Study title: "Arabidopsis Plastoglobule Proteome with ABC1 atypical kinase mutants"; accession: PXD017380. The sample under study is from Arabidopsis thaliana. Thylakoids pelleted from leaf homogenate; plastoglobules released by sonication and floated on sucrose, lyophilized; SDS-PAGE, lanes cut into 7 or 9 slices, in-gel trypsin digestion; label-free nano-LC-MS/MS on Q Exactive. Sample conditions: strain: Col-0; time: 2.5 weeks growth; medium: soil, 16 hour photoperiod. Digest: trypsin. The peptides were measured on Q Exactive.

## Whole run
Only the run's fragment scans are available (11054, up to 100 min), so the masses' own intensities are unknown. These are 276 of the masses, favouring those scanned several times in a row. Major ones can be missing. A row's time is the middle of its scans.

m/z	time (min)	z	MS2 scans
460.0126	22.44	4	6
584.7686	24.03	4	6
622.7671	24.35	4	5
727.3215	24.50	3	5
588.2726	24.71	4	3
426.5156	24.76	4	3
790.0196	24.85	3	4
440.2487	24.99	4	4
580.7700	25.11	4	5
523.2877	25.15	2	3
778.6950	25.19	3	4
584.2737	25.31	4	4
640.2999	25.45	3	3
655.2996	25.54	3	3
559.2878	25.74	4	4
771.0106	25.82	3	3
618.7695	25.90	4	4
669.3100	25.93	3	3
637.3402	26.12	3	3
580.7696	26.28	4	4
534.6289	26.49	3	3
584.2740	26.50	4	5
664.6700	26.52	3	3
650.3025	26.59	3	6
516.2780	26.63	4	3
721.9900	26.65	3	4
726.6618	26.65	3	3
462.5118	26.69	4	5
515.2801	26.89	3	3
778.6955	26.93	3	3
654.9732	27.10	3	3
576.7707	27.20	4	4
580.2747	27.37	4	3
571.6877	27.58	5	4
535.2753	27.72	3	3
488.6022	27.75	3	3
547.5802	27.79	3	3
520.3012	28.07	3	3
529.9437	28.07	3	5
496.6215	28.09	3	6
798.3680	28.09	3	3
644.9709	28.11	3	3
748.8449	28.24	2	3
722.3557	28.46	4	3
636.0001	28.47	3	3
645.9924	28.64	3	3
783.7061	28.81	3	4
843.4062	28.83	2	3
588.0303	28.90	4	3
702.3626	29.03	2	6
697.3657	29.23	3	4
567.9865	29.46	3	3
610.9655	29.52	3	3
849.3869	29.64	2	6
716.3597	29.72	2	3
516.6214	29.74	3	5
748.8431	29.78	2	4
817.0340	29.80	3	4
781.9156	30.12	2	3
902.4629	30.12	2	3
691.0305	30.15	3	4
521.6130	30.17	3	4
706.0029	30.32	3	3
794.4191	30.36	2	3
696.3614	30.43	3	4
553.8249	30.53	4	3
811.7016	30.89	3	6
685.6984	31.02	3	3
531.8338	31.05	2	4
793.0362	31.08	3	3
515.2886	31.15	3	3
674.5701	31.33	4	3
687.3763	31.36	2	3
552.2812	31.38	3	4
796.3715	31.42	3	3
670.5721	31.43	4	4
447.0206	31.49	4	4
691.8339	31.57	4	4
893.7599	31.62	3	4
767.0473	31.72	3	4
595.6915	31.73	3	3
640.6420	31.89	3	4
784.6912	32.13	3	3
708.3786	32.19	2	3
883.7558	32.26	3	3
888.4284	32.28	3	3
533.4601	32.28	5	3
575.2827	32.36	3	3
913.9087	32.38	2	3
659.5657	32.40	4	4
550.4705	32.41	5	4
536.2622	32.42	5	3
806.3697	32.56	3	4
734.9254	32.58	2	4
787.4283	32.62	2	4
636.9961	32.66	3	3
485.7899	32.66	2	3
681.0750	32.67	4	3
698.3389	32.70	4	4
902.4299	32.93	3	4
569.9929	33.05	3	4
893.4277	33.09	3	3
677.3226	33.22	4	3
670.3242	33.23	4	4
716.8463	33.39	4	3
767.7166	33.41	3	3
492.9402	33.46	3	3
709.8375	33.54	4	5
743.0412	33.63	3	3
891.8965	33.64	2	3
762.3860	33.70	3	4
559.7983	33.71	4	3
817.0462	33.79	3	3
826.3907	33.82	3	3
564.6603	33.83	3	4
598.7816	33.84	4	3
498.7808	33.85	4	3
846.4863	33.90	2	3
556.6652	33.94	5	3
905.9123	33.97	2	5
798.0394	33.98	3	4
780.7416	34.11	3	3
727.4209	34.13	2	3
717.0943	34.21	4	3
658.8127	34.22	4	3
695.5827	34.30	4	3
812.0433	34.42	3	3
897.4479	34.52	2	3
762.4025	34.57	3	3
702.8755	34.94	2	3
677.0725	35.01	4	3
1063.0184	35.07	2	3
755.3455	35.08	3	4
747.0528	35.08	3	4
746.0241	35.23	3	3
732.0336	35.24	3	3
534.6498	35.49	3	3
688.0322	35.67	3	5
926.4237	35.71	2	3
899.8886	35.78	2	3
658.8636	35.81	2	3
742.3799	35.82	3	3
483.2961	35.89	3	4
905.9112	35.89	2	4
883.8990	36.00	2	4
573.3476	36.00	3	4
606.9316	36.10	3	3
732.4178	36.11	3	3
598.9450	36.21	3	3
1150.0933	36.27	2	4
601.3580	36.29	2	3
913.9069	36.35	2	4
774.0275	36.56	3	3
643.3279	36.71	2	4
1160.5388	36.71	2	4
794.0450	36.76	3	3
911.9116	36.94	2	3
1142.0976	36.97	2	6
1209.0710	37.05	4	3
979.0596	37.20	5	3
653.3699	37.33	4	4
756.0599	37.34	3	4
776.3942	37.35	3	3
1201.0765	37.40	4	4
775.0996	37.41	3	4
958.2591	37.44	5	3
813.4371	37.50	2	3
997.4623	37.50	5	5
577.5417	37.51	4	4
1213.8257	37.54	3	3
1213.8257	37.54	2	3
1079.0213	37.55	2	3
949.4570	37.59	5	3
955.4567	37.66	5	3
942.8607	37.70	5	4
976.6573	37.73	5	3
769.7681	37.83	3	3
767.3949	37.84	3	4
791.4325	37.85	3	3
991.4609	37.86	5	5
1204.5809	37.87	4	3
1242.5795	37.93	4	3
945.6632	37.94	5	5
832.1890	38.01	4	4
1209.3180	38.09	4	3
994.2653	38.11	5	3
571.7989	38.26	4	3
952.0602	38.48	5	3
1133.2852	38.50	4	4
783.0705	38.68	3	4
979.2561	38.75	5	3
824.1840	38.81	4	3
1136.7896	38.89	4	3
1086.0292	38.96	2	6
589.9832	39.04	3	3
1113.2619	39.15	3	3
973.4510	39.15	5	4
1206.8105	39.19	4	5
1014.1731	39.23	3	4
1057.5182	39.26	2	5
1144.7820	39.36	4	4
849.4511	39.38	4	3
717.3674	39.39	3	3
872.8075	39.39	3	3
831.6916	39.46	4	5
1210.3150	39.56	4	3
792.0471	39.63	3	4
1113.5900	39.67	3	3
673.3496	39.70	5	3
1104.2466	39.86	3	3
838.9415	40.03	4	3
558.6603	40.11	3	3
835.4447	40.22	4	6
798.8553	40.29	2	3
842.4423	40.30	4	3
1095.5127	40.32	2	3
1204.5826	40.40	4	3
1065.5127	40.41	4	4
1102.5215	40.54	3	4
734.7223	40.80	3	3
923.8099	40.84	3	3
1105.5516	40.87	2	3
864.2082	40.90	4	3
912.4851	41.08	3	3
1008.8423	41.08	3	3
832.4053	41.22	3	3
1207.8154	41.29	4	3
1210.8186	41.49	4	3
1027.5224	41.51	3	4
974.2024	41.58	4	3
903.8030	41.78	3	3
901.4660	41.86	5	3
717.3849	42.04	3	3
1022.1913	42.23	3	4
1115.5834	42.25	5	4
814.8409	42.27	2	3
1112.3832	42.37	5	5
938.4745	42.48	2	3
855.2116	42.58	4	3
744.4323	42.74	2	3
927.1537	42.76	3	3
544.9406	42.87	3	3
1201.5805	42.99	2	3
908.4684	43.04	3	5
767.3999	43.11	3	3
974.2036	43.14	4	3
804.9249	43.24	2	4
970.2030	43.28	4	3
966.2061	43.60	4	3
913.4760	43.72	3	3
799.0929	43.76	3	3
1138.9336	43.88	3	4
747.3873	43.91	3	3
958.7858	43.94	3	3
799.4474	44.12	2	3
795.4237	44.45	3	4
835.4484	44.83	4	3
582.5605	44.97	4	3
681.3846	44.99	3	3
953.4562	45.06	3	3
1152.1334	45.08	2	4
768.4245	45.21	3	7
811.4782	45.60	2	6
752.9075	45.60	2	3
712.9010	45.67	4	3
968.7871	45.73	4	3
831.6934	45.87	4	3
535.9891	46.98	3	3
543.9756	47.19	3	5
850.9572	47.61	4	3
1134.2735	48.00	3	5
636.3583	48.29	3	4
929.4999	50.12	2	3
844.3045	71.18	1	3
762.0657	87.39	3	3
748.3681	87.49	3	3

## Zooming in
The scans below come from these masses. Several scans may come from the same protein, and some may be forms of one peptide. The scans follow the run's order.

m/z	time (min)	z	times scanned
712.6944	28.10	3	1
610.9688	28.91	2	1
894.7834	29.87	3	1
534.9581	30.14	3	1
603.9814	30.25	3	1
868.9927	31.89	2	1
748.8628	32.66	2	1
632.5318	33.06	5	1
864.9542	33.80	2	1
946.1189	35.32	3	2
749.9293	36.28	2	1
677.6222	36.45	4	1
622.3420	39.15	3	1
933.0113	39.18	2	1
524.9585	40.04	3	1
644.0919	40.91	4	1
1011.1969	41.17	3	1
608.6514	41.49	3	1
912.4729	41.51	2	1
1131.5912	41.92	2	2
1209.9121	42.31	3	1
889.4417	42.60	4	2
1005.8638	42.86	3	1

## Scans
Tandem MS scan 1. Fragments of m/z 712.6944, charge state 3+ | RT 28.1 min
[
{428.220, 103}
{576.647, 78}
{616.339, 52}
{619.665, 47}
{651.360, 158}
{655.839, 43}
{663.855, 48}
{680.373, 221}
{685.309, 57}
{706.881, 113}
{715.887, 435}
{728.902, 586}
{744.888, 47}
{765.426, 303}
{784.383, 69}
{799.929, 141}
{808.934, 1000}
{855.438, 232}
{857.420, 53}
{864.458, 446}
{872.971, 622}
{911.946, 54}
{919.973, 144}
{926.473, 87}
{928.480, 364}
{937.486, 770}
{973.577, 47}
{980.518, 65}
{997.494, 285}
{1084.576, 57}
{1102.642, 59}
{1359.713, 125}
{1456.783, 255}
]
Fragment annotation: 973.577 y(8), 1102.642 y(9), 651.360 y(11)++, 715.887 y(12)++, 765.426 y(13)++, 808.934 y(14)++, 872.971 y(15)++, 937.486 y(16)++, 706.881 y(12)-H2O++, 799.929 y(14)-H2O++, 864.458 y(15)-NH3++, 928.480 y(16)-H2O++
Proposed sequence: DFEQSVEAQETRKQELAK (confidence 0.90)

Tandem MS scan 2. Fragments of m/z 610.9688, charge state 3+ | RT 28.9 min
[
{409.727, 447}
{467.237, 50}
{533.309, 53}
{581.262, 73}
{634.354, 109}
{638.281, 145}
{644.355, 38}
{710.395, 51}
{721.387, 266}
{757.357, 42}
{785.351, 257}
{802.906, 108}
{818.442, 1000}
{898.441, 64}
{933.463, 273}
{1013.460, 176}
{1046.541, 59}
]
Fragment annotation: 533.309 y(4), 634.354 y(5), 721.387 y(6), 818.442 y(7), 409.727 y(7)++, 933.463 y(8), 467.237 y(8)++, 1046.541 y(9), 802.906 y(15)++, 581.262 b(6), 638.281 b(7), 785.351 b(8), 898.441 b(9), 1013.460 b(10), 757.357 a(8)
Proposed sequence: PEGPAEGFIDPSTEKTR (confidence 0.99)

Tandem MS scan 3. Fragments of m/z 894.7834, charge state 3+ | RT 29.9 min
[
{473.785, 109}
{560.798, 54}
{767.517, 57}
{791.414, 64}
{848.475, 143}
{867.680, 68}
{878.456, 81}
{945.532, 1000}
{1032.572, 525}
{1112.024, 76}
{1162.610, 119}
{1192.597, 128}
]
Fragment annotation: 848.475 y(8), 945.532 y(9), 1032.572 y(10), 791.414 b(8), 878.456 b(9), 1192.597 b(12)
Proposed sequence: SVGPAHELSSLNGGSQESPPTTTTSLK (confidence 0.60)

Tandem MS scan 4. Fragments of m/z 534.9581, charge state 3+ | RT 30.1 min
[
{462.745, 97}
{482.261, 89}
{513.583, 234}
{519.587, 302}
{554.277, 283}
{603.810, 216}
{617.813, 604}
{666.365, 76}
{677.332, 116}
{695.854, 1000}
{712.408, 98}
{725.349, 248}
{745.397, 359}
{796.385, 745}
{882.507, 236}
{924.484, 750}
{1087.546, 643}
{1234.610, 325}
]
Fragment annotation: 482.261 y(4), 725.349 y(6), 796.385 y(7), 924.484 y(8), 462.745 y(8)++, 1087.546 y(9), 1234.610 y(10), 617.813 y(10)++, 695.854 y(12)++, 745.397 y(13)++
Proposed sequence: IVGVFYKANEYATK (confidence 0.99)

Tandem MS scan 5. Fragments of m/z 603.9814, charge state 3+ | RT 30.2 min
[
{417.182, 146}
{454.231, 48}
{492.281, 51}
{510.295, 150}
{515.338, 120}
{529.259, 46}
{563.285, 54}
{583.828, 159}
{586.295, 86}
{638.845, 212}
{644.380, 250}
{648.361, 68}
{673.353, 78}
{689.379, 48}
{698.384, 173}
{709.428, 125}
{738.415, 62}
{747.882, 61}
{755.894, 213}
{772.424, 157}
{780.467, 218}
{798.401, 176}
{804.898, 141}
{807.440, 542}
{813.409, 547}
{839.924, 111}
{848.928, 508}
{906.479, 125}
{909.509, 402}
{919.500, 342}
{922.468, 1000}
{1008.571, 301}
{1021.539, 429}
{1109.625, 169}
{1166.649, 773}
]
Fragment annotation: 510.295 y(4), 709.428 y(6), 780.467 y(7), 909.509 y(8), 1008.571 y(9), 1109.625 y(10), 1166.649 y(11), 583.828 y(11)++, 698.384 y(13)++, 755.894 y(14)++, 813.409 y(15)++, 848.928 y(16)++, 492.281 y(4)-H2O, 689.379 y(13)-H2O++, 804.898 y(15)-NH3++, 839.924 y(16)-H2O++
Proposed sequence: LADDTQGTVEAAKYLSK (confidence 0.99)

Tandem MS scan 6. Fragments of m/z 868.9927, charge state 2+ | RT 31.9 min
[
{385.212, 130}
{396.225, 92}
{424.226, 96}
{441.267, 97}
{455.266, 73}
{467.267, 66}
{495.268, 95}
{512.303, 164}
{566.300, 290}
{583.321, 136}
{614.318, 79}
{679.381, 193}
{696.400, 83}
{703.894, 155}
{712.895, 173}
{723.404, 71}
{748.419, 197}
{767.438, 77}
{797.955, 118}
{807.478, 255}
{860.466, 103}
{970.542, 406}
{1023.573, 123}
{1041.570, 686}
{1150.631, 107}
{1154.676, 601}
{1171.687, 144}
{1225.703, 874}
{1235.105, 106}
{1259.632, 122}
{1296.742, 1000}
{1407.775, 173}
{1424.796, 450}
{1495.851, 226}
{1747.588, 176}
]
Fragment annotation: 566.300 y(4), 679.381 y(5), 807.478 y(6), 970.542 y(7), 1041.570 y(8), 1154.676 y(9), 1225.703 y(10), 1296.742 y(11), 1424.796 y(12), 712.895 y(12)++, 1495.851 y(13), 748.419 y(13)++, 797.955 y(14)++, 583.321 b(7), 696.400 b(8), 767.438 b(9), 1171.687 b(12), 1407.775 y(12)-NH3, 424.226 b(5)-NH3, 723.404 b(14)-NH3++, 860.466 precursor-NH3++
Proposed sequence: AAVAQAALAYKLYQQK (confidence 0.99)

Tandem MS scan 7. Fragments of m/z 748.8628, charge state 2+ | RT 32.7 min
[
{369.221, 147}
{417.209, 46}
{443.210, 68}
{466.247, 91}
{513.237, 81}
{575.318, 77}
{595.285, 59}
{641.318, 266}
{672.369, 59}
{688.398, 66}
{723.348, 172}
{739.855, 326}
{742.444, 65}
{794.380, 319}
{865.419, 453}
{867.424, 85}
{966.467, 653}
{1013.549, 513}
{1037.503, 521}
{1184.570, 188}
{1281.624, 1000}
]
Fragment annotation: 466.247 y(4), 595.285 y(5), 723.348 y(6), 794.380 y(7), 865.419 y(8), 966.467 y(9), 1037.503 y(10), 1184.570 y(11), 1281.624 y(12), 641.318 y(12)++, 739.855 precursor-H2O++
Proposed sequence: QSPFATAAQEAGYR (confidence 0.99)

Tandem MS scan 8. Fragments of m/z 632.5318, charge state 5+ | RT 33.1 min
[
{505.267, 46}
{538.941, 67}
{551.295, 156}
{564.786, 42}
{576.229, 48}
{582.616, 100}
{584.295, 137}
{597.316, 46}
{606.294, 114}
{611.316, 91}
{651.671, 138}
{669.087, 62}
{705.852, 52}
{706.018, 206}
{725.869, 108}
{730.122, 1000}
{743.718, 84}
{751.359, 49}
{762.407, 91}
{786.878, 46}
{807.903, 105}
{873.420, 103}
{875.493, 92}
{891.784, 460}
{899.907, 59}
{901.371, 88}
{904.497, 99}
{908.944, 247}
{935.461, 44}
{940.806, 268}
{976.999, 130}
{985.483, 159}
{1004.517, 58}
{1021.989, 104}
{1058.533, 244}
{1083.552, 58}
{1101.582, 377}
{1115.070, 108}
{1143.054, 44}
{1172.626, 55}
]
Fragment annotation: 505.267 y(5), 762.407 y(7), 875.493 y(8), 1004.517 y(9), 1101.582 y(10), 551.295 y(10)++, 1172.626 y(11), 976.999 y(17)++, 651.671 y(17)+++, 1058.533 y(18)++, 706.018 y(18)+++, 1115.070 y(19)++, 743.718 y(19)+++, 891.784 y(23)+++, 940.806 y(24)+++, 584.295 y(25)^5, 807.903 b(13)++, 538.941 b(13)+++, 1083.552 y(10)-H2O, 985.483 b(16)-NH3++, 576.229 int. PFGC[+57.0215]N
Proposed sequence: LKPFGC[+57.0215]NLLYHDRLQMAPELEKETGAK (confidence 0.90)

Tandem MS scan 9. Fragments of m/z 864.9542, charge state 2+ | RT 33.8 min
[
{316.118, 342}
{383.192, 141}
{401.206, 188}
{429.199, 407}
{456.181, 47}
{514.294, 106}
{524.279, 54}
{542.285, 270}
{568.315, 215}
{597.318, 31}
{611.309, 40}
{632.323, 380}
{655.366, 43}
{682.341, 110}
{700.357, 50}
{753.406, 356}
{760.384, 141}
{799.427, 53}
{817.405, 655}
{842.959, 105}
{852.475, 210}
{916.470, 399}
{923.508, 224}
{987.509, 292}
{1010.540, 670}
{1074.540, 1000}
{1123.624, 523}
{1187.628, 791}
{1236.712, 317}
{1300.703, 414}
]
Fragment annotation: 632.323 y(5), 760.384 y(6), 817.405 y(7), 916.470 y(8), 987.509 y(9), 1074.540 y(10), 1187.628 y(11), 1300.703 y(12), 316.118 b(3), 429.199 b(4), 542.285 b(5), 655.366 b(6), 753.406 y(7)-CH4SO, 852.475 y(8)-CH4SO, 923.508 y(9)-CH4SO, 1010.540 y(10)-CH4SO, 1123.624 y(11)-CH4SO, 1236.712 y(12)-CH4SO, 524.279 b(5)-H2O, 401.206 a(4)
Proposed sequence: EADIIISAVGQPNM[+15.9949]VR (confidence 0.99)

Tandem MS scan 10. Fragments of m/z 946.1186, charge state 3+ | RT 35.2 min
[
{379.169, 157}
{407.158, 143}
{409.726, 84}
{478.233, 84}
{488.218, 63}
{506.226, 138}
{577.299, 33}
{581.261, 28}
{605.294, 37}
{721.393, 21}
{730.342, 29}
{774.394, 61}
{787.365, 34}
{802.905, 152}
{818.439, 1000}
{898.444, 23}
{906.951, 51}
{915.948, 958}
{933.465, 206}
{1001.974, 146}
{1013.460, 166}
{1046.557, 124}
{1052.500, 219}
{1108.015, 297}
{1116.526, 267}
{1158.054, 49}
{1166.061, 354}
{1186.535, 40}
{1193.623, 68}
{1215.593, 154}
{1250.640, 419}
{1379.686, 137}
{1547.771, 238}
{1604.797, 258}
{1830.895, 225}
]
Against scan 2, this peptide measures about 1005.45 Da heavier. The peaks in common include that scan's y(6), y(7), y(7)++, y(8), y(9) and y(15)++.
Fragment annotation: 721.393 y(6), 818.439 y(7), 409.726 y(7)++, 933.465 y(8), 1046.557 y(9), 1193.623 y(10), 1250.640 y(11), 1379.686 y(12), 1547.771 y(14), 774.394 y(14)++, 1604.797 y(15), 802.905 y(15)++, 1830.895 y(17), 915.948 y(17)++, 1001.974 y(19)++, 1052.500 y(20)++, 1116.526 y(21)++, 1166.061 y(22)++, 1215.593 y(23)++, 407.158 b(4), 506.226 b(5), 605.294 b(6), 906.951 y(17)-H2O++, 1108.015 y(21)-NH3++, 488.218 b(5)-H2O, 478.233 a(5), 577.299 a(6), 581.261 int. PEGPAE
Proposed sequence: SDGFVVQTGDPEGPAEGFIDPSTEKTR (confidence 0.99)

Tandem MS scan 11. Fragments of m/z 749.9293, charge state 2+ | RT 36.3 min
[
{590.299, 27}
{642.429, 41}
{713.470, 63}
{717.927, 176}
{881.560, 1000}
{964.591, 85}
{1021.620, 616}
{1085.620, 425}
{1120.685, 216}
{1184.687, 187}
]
Fragment annotation: 642.429 y(5), 713.470 y(6), 881.560 y(8), 1085.620 y(10), 1184.687 y(11), 964.591 y(9)-CH4SO, 1021.620 y(10)-CH4SO, 1120.685 y(11)-CH4SO, 717.927 precursor-CH4SO++
Proposed sequence: SNIVGM[+15.9949]PAALLLQR (confidence 0.90)

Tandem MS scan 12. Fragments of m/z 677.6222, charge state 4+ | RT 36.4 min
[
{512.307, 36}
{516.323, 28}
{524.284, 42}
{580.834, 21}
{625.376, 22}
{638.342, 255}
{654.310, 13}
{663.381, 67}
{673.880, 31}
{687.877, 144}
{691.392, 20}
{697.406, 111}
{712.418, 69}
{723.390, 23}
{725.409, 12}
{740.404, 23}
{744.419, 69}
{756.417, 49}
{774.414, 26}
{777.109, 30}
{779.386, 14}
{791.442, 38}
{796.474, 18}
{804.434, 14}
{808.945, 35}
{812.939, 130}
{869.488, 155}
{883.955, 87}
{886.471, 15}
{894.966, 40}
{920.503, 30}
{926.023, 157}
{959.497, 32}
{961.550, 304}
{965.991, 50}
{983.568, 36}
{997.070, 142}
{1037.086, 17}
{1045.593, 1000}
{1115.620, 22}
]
Fragment annotation: 625.376 y(5), 712.418 y(6), 983.568 y(9), 812.939 y(14)++, 869.488 y(15)++, 926.023 y(16)++, 961.550 y(17)++, 997.070 y(18)++, 1045.593 y(19)++, 697.406 y(19)+++, 804.434 y(14)-NH3++, 1037.086 y(19)-NH3++
Proposed sequence: SNIVGM[+15.9949]PAALLLQREDATVSIIHSR (confidence 0.90)

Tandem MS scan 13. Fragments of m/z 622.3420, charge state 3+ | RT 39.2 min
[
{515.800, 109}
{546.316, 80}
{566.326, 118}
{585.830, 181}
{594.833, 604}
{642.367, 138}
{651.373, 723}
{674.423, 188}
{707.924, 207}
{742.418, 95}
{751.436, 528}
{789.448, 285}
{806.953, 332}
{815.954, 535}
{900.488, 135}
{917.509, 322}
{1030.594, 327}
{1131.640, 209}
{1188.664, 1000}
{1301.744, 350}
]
Fragment annotation: 674.423 y(6), 789.448 y(7), 917.509 y(8), 1030.594 y(9), 515.800 y(9)++, 1131.640 y(10), 566.326 y(10)++, 1188.664 y(11), 594.833 y(11)++, 1301.744 y(12), 651.373 y(12)++, 707.924 y(13)++, 751.436 y(14)++, 815.954 y(15)++, 900.488 y(8)-NH3, 585.830 y(11)-H2O++, 642.367 y(12)-H2O++, 806.953 y(15)-H2O++
Proposed sequence: SFESLLGTLQDKANTLK (confidence 0.99)

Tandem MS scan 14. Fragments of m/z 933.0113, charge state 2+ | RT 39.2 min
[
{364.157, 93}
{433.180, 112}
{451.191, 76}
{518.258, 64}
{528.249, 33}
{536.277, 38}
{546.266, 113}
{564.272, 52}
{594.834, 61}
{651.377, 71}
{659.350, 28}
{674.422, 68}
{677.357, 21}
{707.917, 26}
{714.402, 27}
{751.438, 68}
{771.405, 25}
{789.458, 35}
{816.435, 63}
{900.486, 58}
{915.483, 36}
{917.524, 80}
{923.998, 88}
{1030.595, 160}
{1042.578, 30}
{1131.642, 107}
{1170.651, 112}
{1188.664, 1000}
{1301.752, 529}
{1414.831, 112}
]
The same neutral mass as scan 13, in a different charge state and at about the same time. Shared peaks include scan 13's y(9), y(10), y(11), y(11)++, y(12), y(12)++, y(13)++ and y(14)++.
Fragment annotation: 674.422 y(6), 789.458 y(7), 917.524 y(8), 1030.595 y(9), 1131.642 y(10), 1188.664 y(11), 594.834 y(11)++, 1301.752 y(12), 651.377 y(12)++, 1414.831 y(13), 707.917 y(13)++, 751.438 y(14)++, 364.157 b(3), 451.191 b(4), 564.272 b(5), 677.357 b(6), 900.486 y(8)-NH3, 1170.651 y(11)-H2O, 433.180 b(4)-H2O, 546.266 b(5)-H2O, 659.350 b(6)-H2O, 536.277 a(5), 923.998 precursor-H2O++
Proposed sequence: SFESLLGTLQDKANTLK (confidence 0.99)

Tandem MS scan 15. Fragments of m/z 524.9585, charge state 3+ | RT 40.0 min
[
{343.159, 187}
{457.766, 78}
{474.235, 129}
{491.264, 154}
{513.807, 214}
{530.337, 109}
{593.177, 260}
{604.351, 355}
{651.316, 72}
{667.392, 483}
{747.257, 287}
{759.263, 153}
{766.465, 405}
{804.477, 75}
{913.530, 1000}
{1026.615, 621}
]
Fragment annotation: 530.337 y(4), 667.392 y(5), 766.465 y(6), 913.530 y(7), 1026.615 y(8), 513.807 y(8)++
Proposed sequence: GFDNIIFVHIREI (confidence 0.90)

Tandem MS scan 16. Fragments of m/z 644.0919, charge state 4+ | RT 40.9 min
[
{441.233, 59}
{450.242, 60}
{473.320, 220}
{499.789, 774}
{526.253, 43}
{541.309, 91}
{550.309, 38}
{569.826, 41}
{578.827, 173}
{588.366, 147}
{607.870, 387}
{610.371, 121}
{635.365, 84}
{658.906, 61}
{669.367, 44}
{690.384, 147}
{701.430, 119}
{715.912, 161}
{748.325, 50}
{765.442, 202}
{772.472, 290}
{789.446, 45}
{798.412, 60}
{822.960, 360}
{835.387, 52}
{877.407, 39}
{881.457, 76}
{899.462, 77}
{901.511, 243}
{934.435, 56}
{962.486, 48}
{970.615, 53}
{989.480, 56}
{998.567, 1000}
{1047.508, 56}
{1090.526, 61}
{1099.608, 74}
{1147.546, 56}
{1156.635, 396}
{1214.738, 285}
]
Fragment annotation: 473.320 y(4), 701.430 y(6), 772.472 y(7), 901.511 y(8), 998.567 y(9), 499.789 y(9)++, 1099.608 y(10), 550.309 y(10)++, 1156.635 y(11), 578.827 y(11)++, 635.365 y(12)++, 934.435 b(8), 1047.508 b(9), 541.309 y(10)-H2O++, 690.384 y(13)-H2O++, 526.253 int. PEALD
Proposed sequence: VDTLMDKMLEQIGTPEALDLRGK (confidence 0.90)

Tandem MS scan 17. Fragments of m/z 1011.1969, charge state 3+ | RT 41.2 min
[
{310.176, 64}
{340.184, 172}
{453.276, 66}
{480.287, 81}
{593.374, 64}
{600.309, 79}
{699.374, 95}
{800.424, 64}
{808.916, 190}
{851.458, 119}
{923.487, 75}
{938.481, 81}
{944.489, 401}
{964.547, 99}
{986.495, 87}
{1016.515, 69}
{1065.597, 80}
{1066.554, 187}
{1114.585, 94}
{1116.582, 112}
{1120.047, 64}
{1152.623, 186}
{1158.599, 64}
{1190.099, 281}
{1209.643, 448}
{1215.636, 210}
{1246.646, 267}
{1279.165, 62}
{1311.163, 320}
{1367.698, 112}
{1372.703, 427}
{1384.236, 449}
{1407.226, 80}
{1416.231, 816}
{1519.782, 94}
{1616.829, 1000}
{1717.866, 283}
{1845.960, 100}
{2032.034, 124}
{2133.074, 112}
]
Fragment annotation: 310.176 y(2), 480.287 y(4), 593.374 y(5), 851.458 y(7), 964.547 y(8), 1065.597 y(9), 1152.623 y(10), 1209.643 y(11), 1372.703 y(12), 1519.782 y(13), 1616.829 y(14), 808.916 y(14)++, 1717.866 y(15), 1845.960 y(16), 923.487 y(16)++, 2032.034 y(18), 1016.515 y(18)++, 2133.074 y(19), 1116.582 y(20)++, 1190.099 y(21)++, 1246.646 y(22)++, 1311.163 y(23)++, 1367.698 y(24)++, 1416.231 y(25)++, 944.489 y(25)+++, 800.424 b(7), 1279.165 y(23)-CH4SO++, 1384.236 y(25)-CH4SO++, 1407.226 y(25)-H2O++, 699.374 b(13)-H2O++, 453.276 int. PLEI, 600.309 int. PLEIM[+15.9949]
Proposed sequence: TVPLEIM[+15.9949]VTGEKTPFYGSTLEELGLYK (confidence 0.99)

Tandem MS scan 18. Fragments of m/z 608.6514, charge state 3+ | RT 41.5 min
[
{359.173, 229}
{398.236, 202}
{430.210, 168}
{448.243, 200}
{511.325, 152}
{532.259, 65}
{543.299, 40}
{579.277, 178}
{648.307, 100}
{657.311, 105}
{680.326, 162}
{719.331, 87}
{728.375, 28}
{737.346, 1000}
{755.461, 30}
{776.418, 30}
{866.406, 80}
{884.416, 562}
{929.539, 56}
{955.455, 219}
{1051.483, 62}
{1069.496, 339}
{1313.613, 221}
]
Fragment annotation: 579.277 y(5), 680.326 y(6), 737.346 y(7), 884.416 y(8), 955.455 y(9), 1069.496 y(10), 1313.613 y(12), 657.311 y(12)++, 398.236 b(4), 511.325 b(5), 719.331 y(7)-H2O, 866.406 y(8)-H2O, 1051.483 y(10)-H2O, 648.307 y(12)-H2O++, 359.173 int. PFN, 430.210 int. PFNA
Proposed sequence: AQVVIPFNAFGTMAMAR (confidence 0.99)

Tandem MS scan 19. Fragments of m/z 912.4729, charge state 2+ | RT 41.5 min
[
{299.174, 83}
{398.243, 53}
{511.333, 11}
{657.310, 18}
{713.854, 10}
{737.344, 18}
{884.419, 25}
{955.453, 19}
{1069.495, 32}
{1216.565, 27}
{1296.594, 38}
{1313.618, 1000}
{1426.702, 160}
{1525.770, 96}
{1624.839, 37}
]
The same neutral mass as scan 18, at another charge and at about the same time. Recurring here: scan 18's b(4), y(7), y(8), y(9), y(10), y(12) and y(12)++.
Fragment annotation: 737.344 y(7), 884.419 y(8), 955.453 y(9), 1069.495 y(10), 1216.565 y(11), 1313.618 y(12), 657.310 y(12)++, 1426.702 y(13), 713.854 y(13)++, 1525.770 y(14), 1624.839 y(15), 299.174 b(3), 398.243 b(4), 1296.594 y(12)-NH3
Proposed sequence: AQVVIPFNAFGTMAMAR (confidence 0.99)

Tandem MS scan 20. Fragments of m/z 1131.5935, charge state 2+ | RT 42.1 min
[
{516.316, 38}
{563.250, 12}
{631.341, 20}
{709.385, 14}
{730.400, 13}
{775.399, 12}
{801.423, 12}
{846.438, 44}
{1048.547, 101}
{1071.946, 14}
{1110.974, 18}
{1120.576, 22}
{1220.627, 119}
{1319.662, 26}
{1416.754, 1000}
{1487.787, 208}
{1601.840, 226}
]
Fragment annotation: 516.316 y(4), 631.341 y(5), 730.400 y(6), 1048.547 y(9), 1220.627 y(11), 1416.754 y(13), 1487.787 y(14), 1601.840 y(15), 801.423 y(15)++, 775.399 b(7), 846.438 b(8)
Proposed sequence: IVLDGYNAPVTAGNFVDLVER (confidence 0.90)

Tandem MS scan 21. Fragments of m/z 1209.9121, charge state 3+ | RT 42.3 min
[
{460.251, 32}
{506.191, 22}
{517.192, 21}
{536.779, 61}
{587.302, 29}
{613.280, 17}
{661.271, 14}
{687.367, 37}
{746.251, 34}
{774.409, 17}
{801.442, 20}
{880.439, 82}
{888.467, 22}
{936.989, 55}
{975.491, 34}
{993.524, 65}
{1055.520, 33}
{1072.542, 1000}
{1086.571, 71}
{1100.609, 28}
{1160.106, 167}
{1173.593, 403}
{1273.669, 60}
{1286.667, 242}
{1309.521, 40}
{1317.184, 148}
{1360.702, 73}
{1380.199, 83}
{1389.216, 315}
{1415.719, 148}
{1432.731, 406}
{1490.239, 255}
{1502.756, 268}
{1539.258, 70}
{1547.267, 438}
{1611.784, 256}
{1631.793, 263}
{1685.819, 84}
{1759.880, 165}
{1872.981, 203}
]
Fragment annotation: 460.251 y(4), 774.409 y(7), 888.467 y(8), 975.491 y(9), 1072.542 y(10), 536.779 y(10)++, 1173.593 y(11), 587.302 y(11)++, 1286.667 y(12), 1415.719 y(13), 1502.756 y(14), 1631.793 y(15), 1759.880 y(16), 880.439 y(16)++, 1872.981 y(17), 936.989 y(17)++, 993.524 y(18)++, 1086.571 y(19)++, 1160.106 y(20)++, 1273.669 y(22)++, 1317.184 y(23)++, 1360.702 y(24)++, 1389.216 y(25)++, 1432.731 y(26)++, 1490.239 y(27)++, 1547.267 y(28)++, 1611.784 y(29)++, 1309.521 b(12), 1055.520 y(10)-NH3, 1380.199 y(25)-H2O++, 517.192 b(4)-H2O, 746.251 b(6)-H2O, 506.191 int. FEND
Proposed sequence: EEFENDSGSSQVFWLLKESELTPSNSNILDGR (confidence 0.99)

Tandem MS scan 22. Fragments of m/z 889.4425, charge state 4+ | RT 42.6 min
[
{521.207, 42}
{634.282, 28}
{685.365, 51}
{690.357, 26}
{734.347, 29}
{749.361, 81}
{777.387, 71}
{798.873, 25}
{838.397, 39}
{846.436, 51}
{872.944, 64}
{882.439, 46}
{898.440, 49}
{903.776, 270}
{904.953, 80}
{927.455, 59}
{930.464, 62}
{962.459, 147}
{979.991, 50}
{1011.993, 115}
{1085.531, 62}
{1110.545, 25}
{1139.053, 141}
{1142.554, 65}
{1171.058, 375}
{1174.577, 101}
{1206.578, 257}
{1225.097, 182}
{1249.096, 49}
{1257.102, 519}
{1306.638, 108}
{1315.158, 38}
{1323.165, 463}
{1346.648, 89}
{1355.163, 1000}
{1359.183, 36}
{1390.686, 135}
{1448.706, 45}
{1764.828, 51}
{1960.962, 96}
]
Fragment annotation: 749.361 y(6), 734.347 y(11)++, 798.873 y(12)++, 904.953 y(14)++, 962.459 y(15)++, 1011.993 y(16)++, 1085.531 y(17)++, 1142.554 y(18)++, 1171.058 y(19)++, 1206.578 y(20)++, 1257.102 y(21)++, 838.397 y(21)+++, 1306.638 y(22)++, 1355.163 y(23)++, 903.776 y(23)+++, 1390.686 y(24)++, 927.455 y(24)+++, 846.436 b(8), 685.365 y(6)-CH4SO, 872.944 y(14)-CH4SO++, 930.464 y(15)-CH4SO++, 979.991 y(16)-CH4SO++, 1110.545 y(18)-CH4SO++, 1139.053 y(19)-CH4SO++, 1174.577 y(20)-CH4SO++, 1225.097 y(21)-CH4SO++, 1323.165 y(23)-CH4SO++, 1346.648 y(23)-NH3++
Proposed sequence: IVLDGYNAPVTAGNFVDLVERHFYDGM[+15.9949]EIQR (confidence 0.90)

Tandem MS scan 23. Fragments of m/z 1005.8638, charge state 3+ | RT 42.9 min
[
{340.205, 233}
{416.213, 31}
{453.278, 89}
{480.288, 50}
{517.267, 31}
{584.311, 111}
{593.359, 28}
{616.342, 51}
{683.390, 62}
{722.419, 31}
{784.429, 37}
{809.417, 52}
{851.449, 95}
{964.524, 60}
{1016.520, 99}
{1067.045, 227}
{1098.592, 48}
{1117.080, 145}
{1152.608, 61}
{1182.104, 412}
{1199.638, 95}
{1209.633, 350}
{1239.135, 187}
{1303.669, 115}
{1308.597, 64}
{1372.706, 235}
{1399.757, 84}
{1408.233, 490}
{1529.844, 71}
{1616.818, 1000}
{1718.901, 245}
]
Against scan 17, the neutral mass is about 16.00 Da lighter. Shared peaks include that scan's y(4), y(5), y(7), y(10), y(11), y(12), y(14) and y(18)++. Moved by the same mass, divided by the ion's charge: that scan's b(7) to 784.429, y(21)++ to 1182.104, y(25)++ to 1408.233.
Fragment annotation: 480.288 y(4), 593.359 y(5), 722.419 y(6), 851.449 y(7), 964.524 y(8), 1152.608 y(10), 1209.633 y(11), 1372.706 y(12), 1616.818 y(14), 1016.520 y(18)++, 1067.045 y(19)++, 1182.104 y(21)++, 1408.233 y(25)++, 784.429 b(7), 1399.757 b(13), 416.213 int. TGEK, 584.311 int. PLEIM
Proposed sequence: TVPLEIMVTGEKTPFYGSTLEELGLYK (confidence 0.99)

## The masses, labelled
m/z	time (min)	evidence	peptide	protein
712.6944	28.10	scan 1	DFEQSVEAQETRKQELAK	VHA-C
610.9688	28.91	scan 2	PEGPAEGFIDPSTEKTR	CYP38
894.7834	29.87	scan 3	SVGPAHELSSLNGGSQESPPTTTTSLK (uncertain)	At5g66720, if the peptide is right
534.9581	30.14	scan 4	IVGVFYKANEYATK	FDH1
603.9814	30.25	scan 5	LADDTQGTVEAAKYLSK	Transaldolase (A0A654G0W2)
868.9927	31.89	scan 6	AAVAQAALAYKLYQQK	Transaldolase (A0A654G0W2)
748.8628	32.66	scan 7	QSPFATAAQEAGYR	At5g66720
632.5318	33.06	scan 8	LKPFGC[+57.0215]NLLYHDRLQMAPELEKETGAK	FDH1
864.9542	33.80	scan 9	EADIIISAVGQPNM[+15.9949]VR	FOLD4
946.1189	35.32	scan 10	SDGFVVQTGDPEGPAEGFIDPSTEKTR	CYP38
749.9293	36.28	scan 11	SNIVGM[+15.9949]PAALLLQR	FOLD4
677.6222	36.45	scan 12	SNIVGM[+15.9949]PAALLLQREDATVSIIHSR	FOLD4
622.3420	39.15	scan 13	SFESLLGTLQDKANTLK	Transaldolase (A0A654G0W2)
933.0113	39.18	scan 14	SFESLLGTLQDKANTLK	Transaldolase (A0A654G0W2)
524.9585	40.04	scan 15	GFDNIIFVHIREI	PAP12
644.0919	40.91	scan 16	VDTLMDKMLEQIGTPEALDLRGK	Transaldolase (A0A654G0W2)
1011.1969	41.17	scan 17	TVPLEIM[+15.9949]VTGEKTPFYGSTLEELGLYK	CYP38
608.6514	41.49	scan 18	AQVVIPFNAFGTMAMAR	CYP38
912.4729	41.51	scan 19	AQVVIPFNAFGTMAMAR	CYP38
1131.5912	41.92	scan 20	IVLDGYNAPVTAGNFVDLVER	CYP38
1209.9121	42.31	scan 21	EEFENDSGSSQVFWLLKESELTPSNSNILDGR	CYP38
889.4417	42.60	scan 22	IVLDGYNAPVTAGNFVDLVERHFYDGM[+15.9949]EIQR	CYP38
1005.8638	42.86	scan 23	TVPLEIMVTGEKTPFYGSTLEELGLYK	CYP38

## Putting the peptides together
- Scans 2, 10, 17, 18, 19, 20, 21, 22 and 23: 7 peptides of Peptidyl-prolyl cis-trans isomerase CYP38, chloroplastic (CYP38, Q9SSA5). These scans cover residues 260-393 of its 437 residues.
- Scans 4 and 8: 2 peptides of Formate dehydrogenase, chloroplastic/mitochondrial (FDH1, Q9S7E4). These scans cover residues 38-51 and 216-242 of its 384 residues.
- Scans 5, 6, 13, 14 and 16: 4 peptides of Transaldolase (AN1_LOCUS22108, A0A654G0W2). These scans cover residues 183-199, 274-312 and 418-434 of its 438 residues.
- Scans 9, 11 and 12: 3 peptides of Bifunctional protein FolD 4, chloroplastic (FOLD4, O65271). These scans cover residues 236-260 and 270-285 of its 360 residues.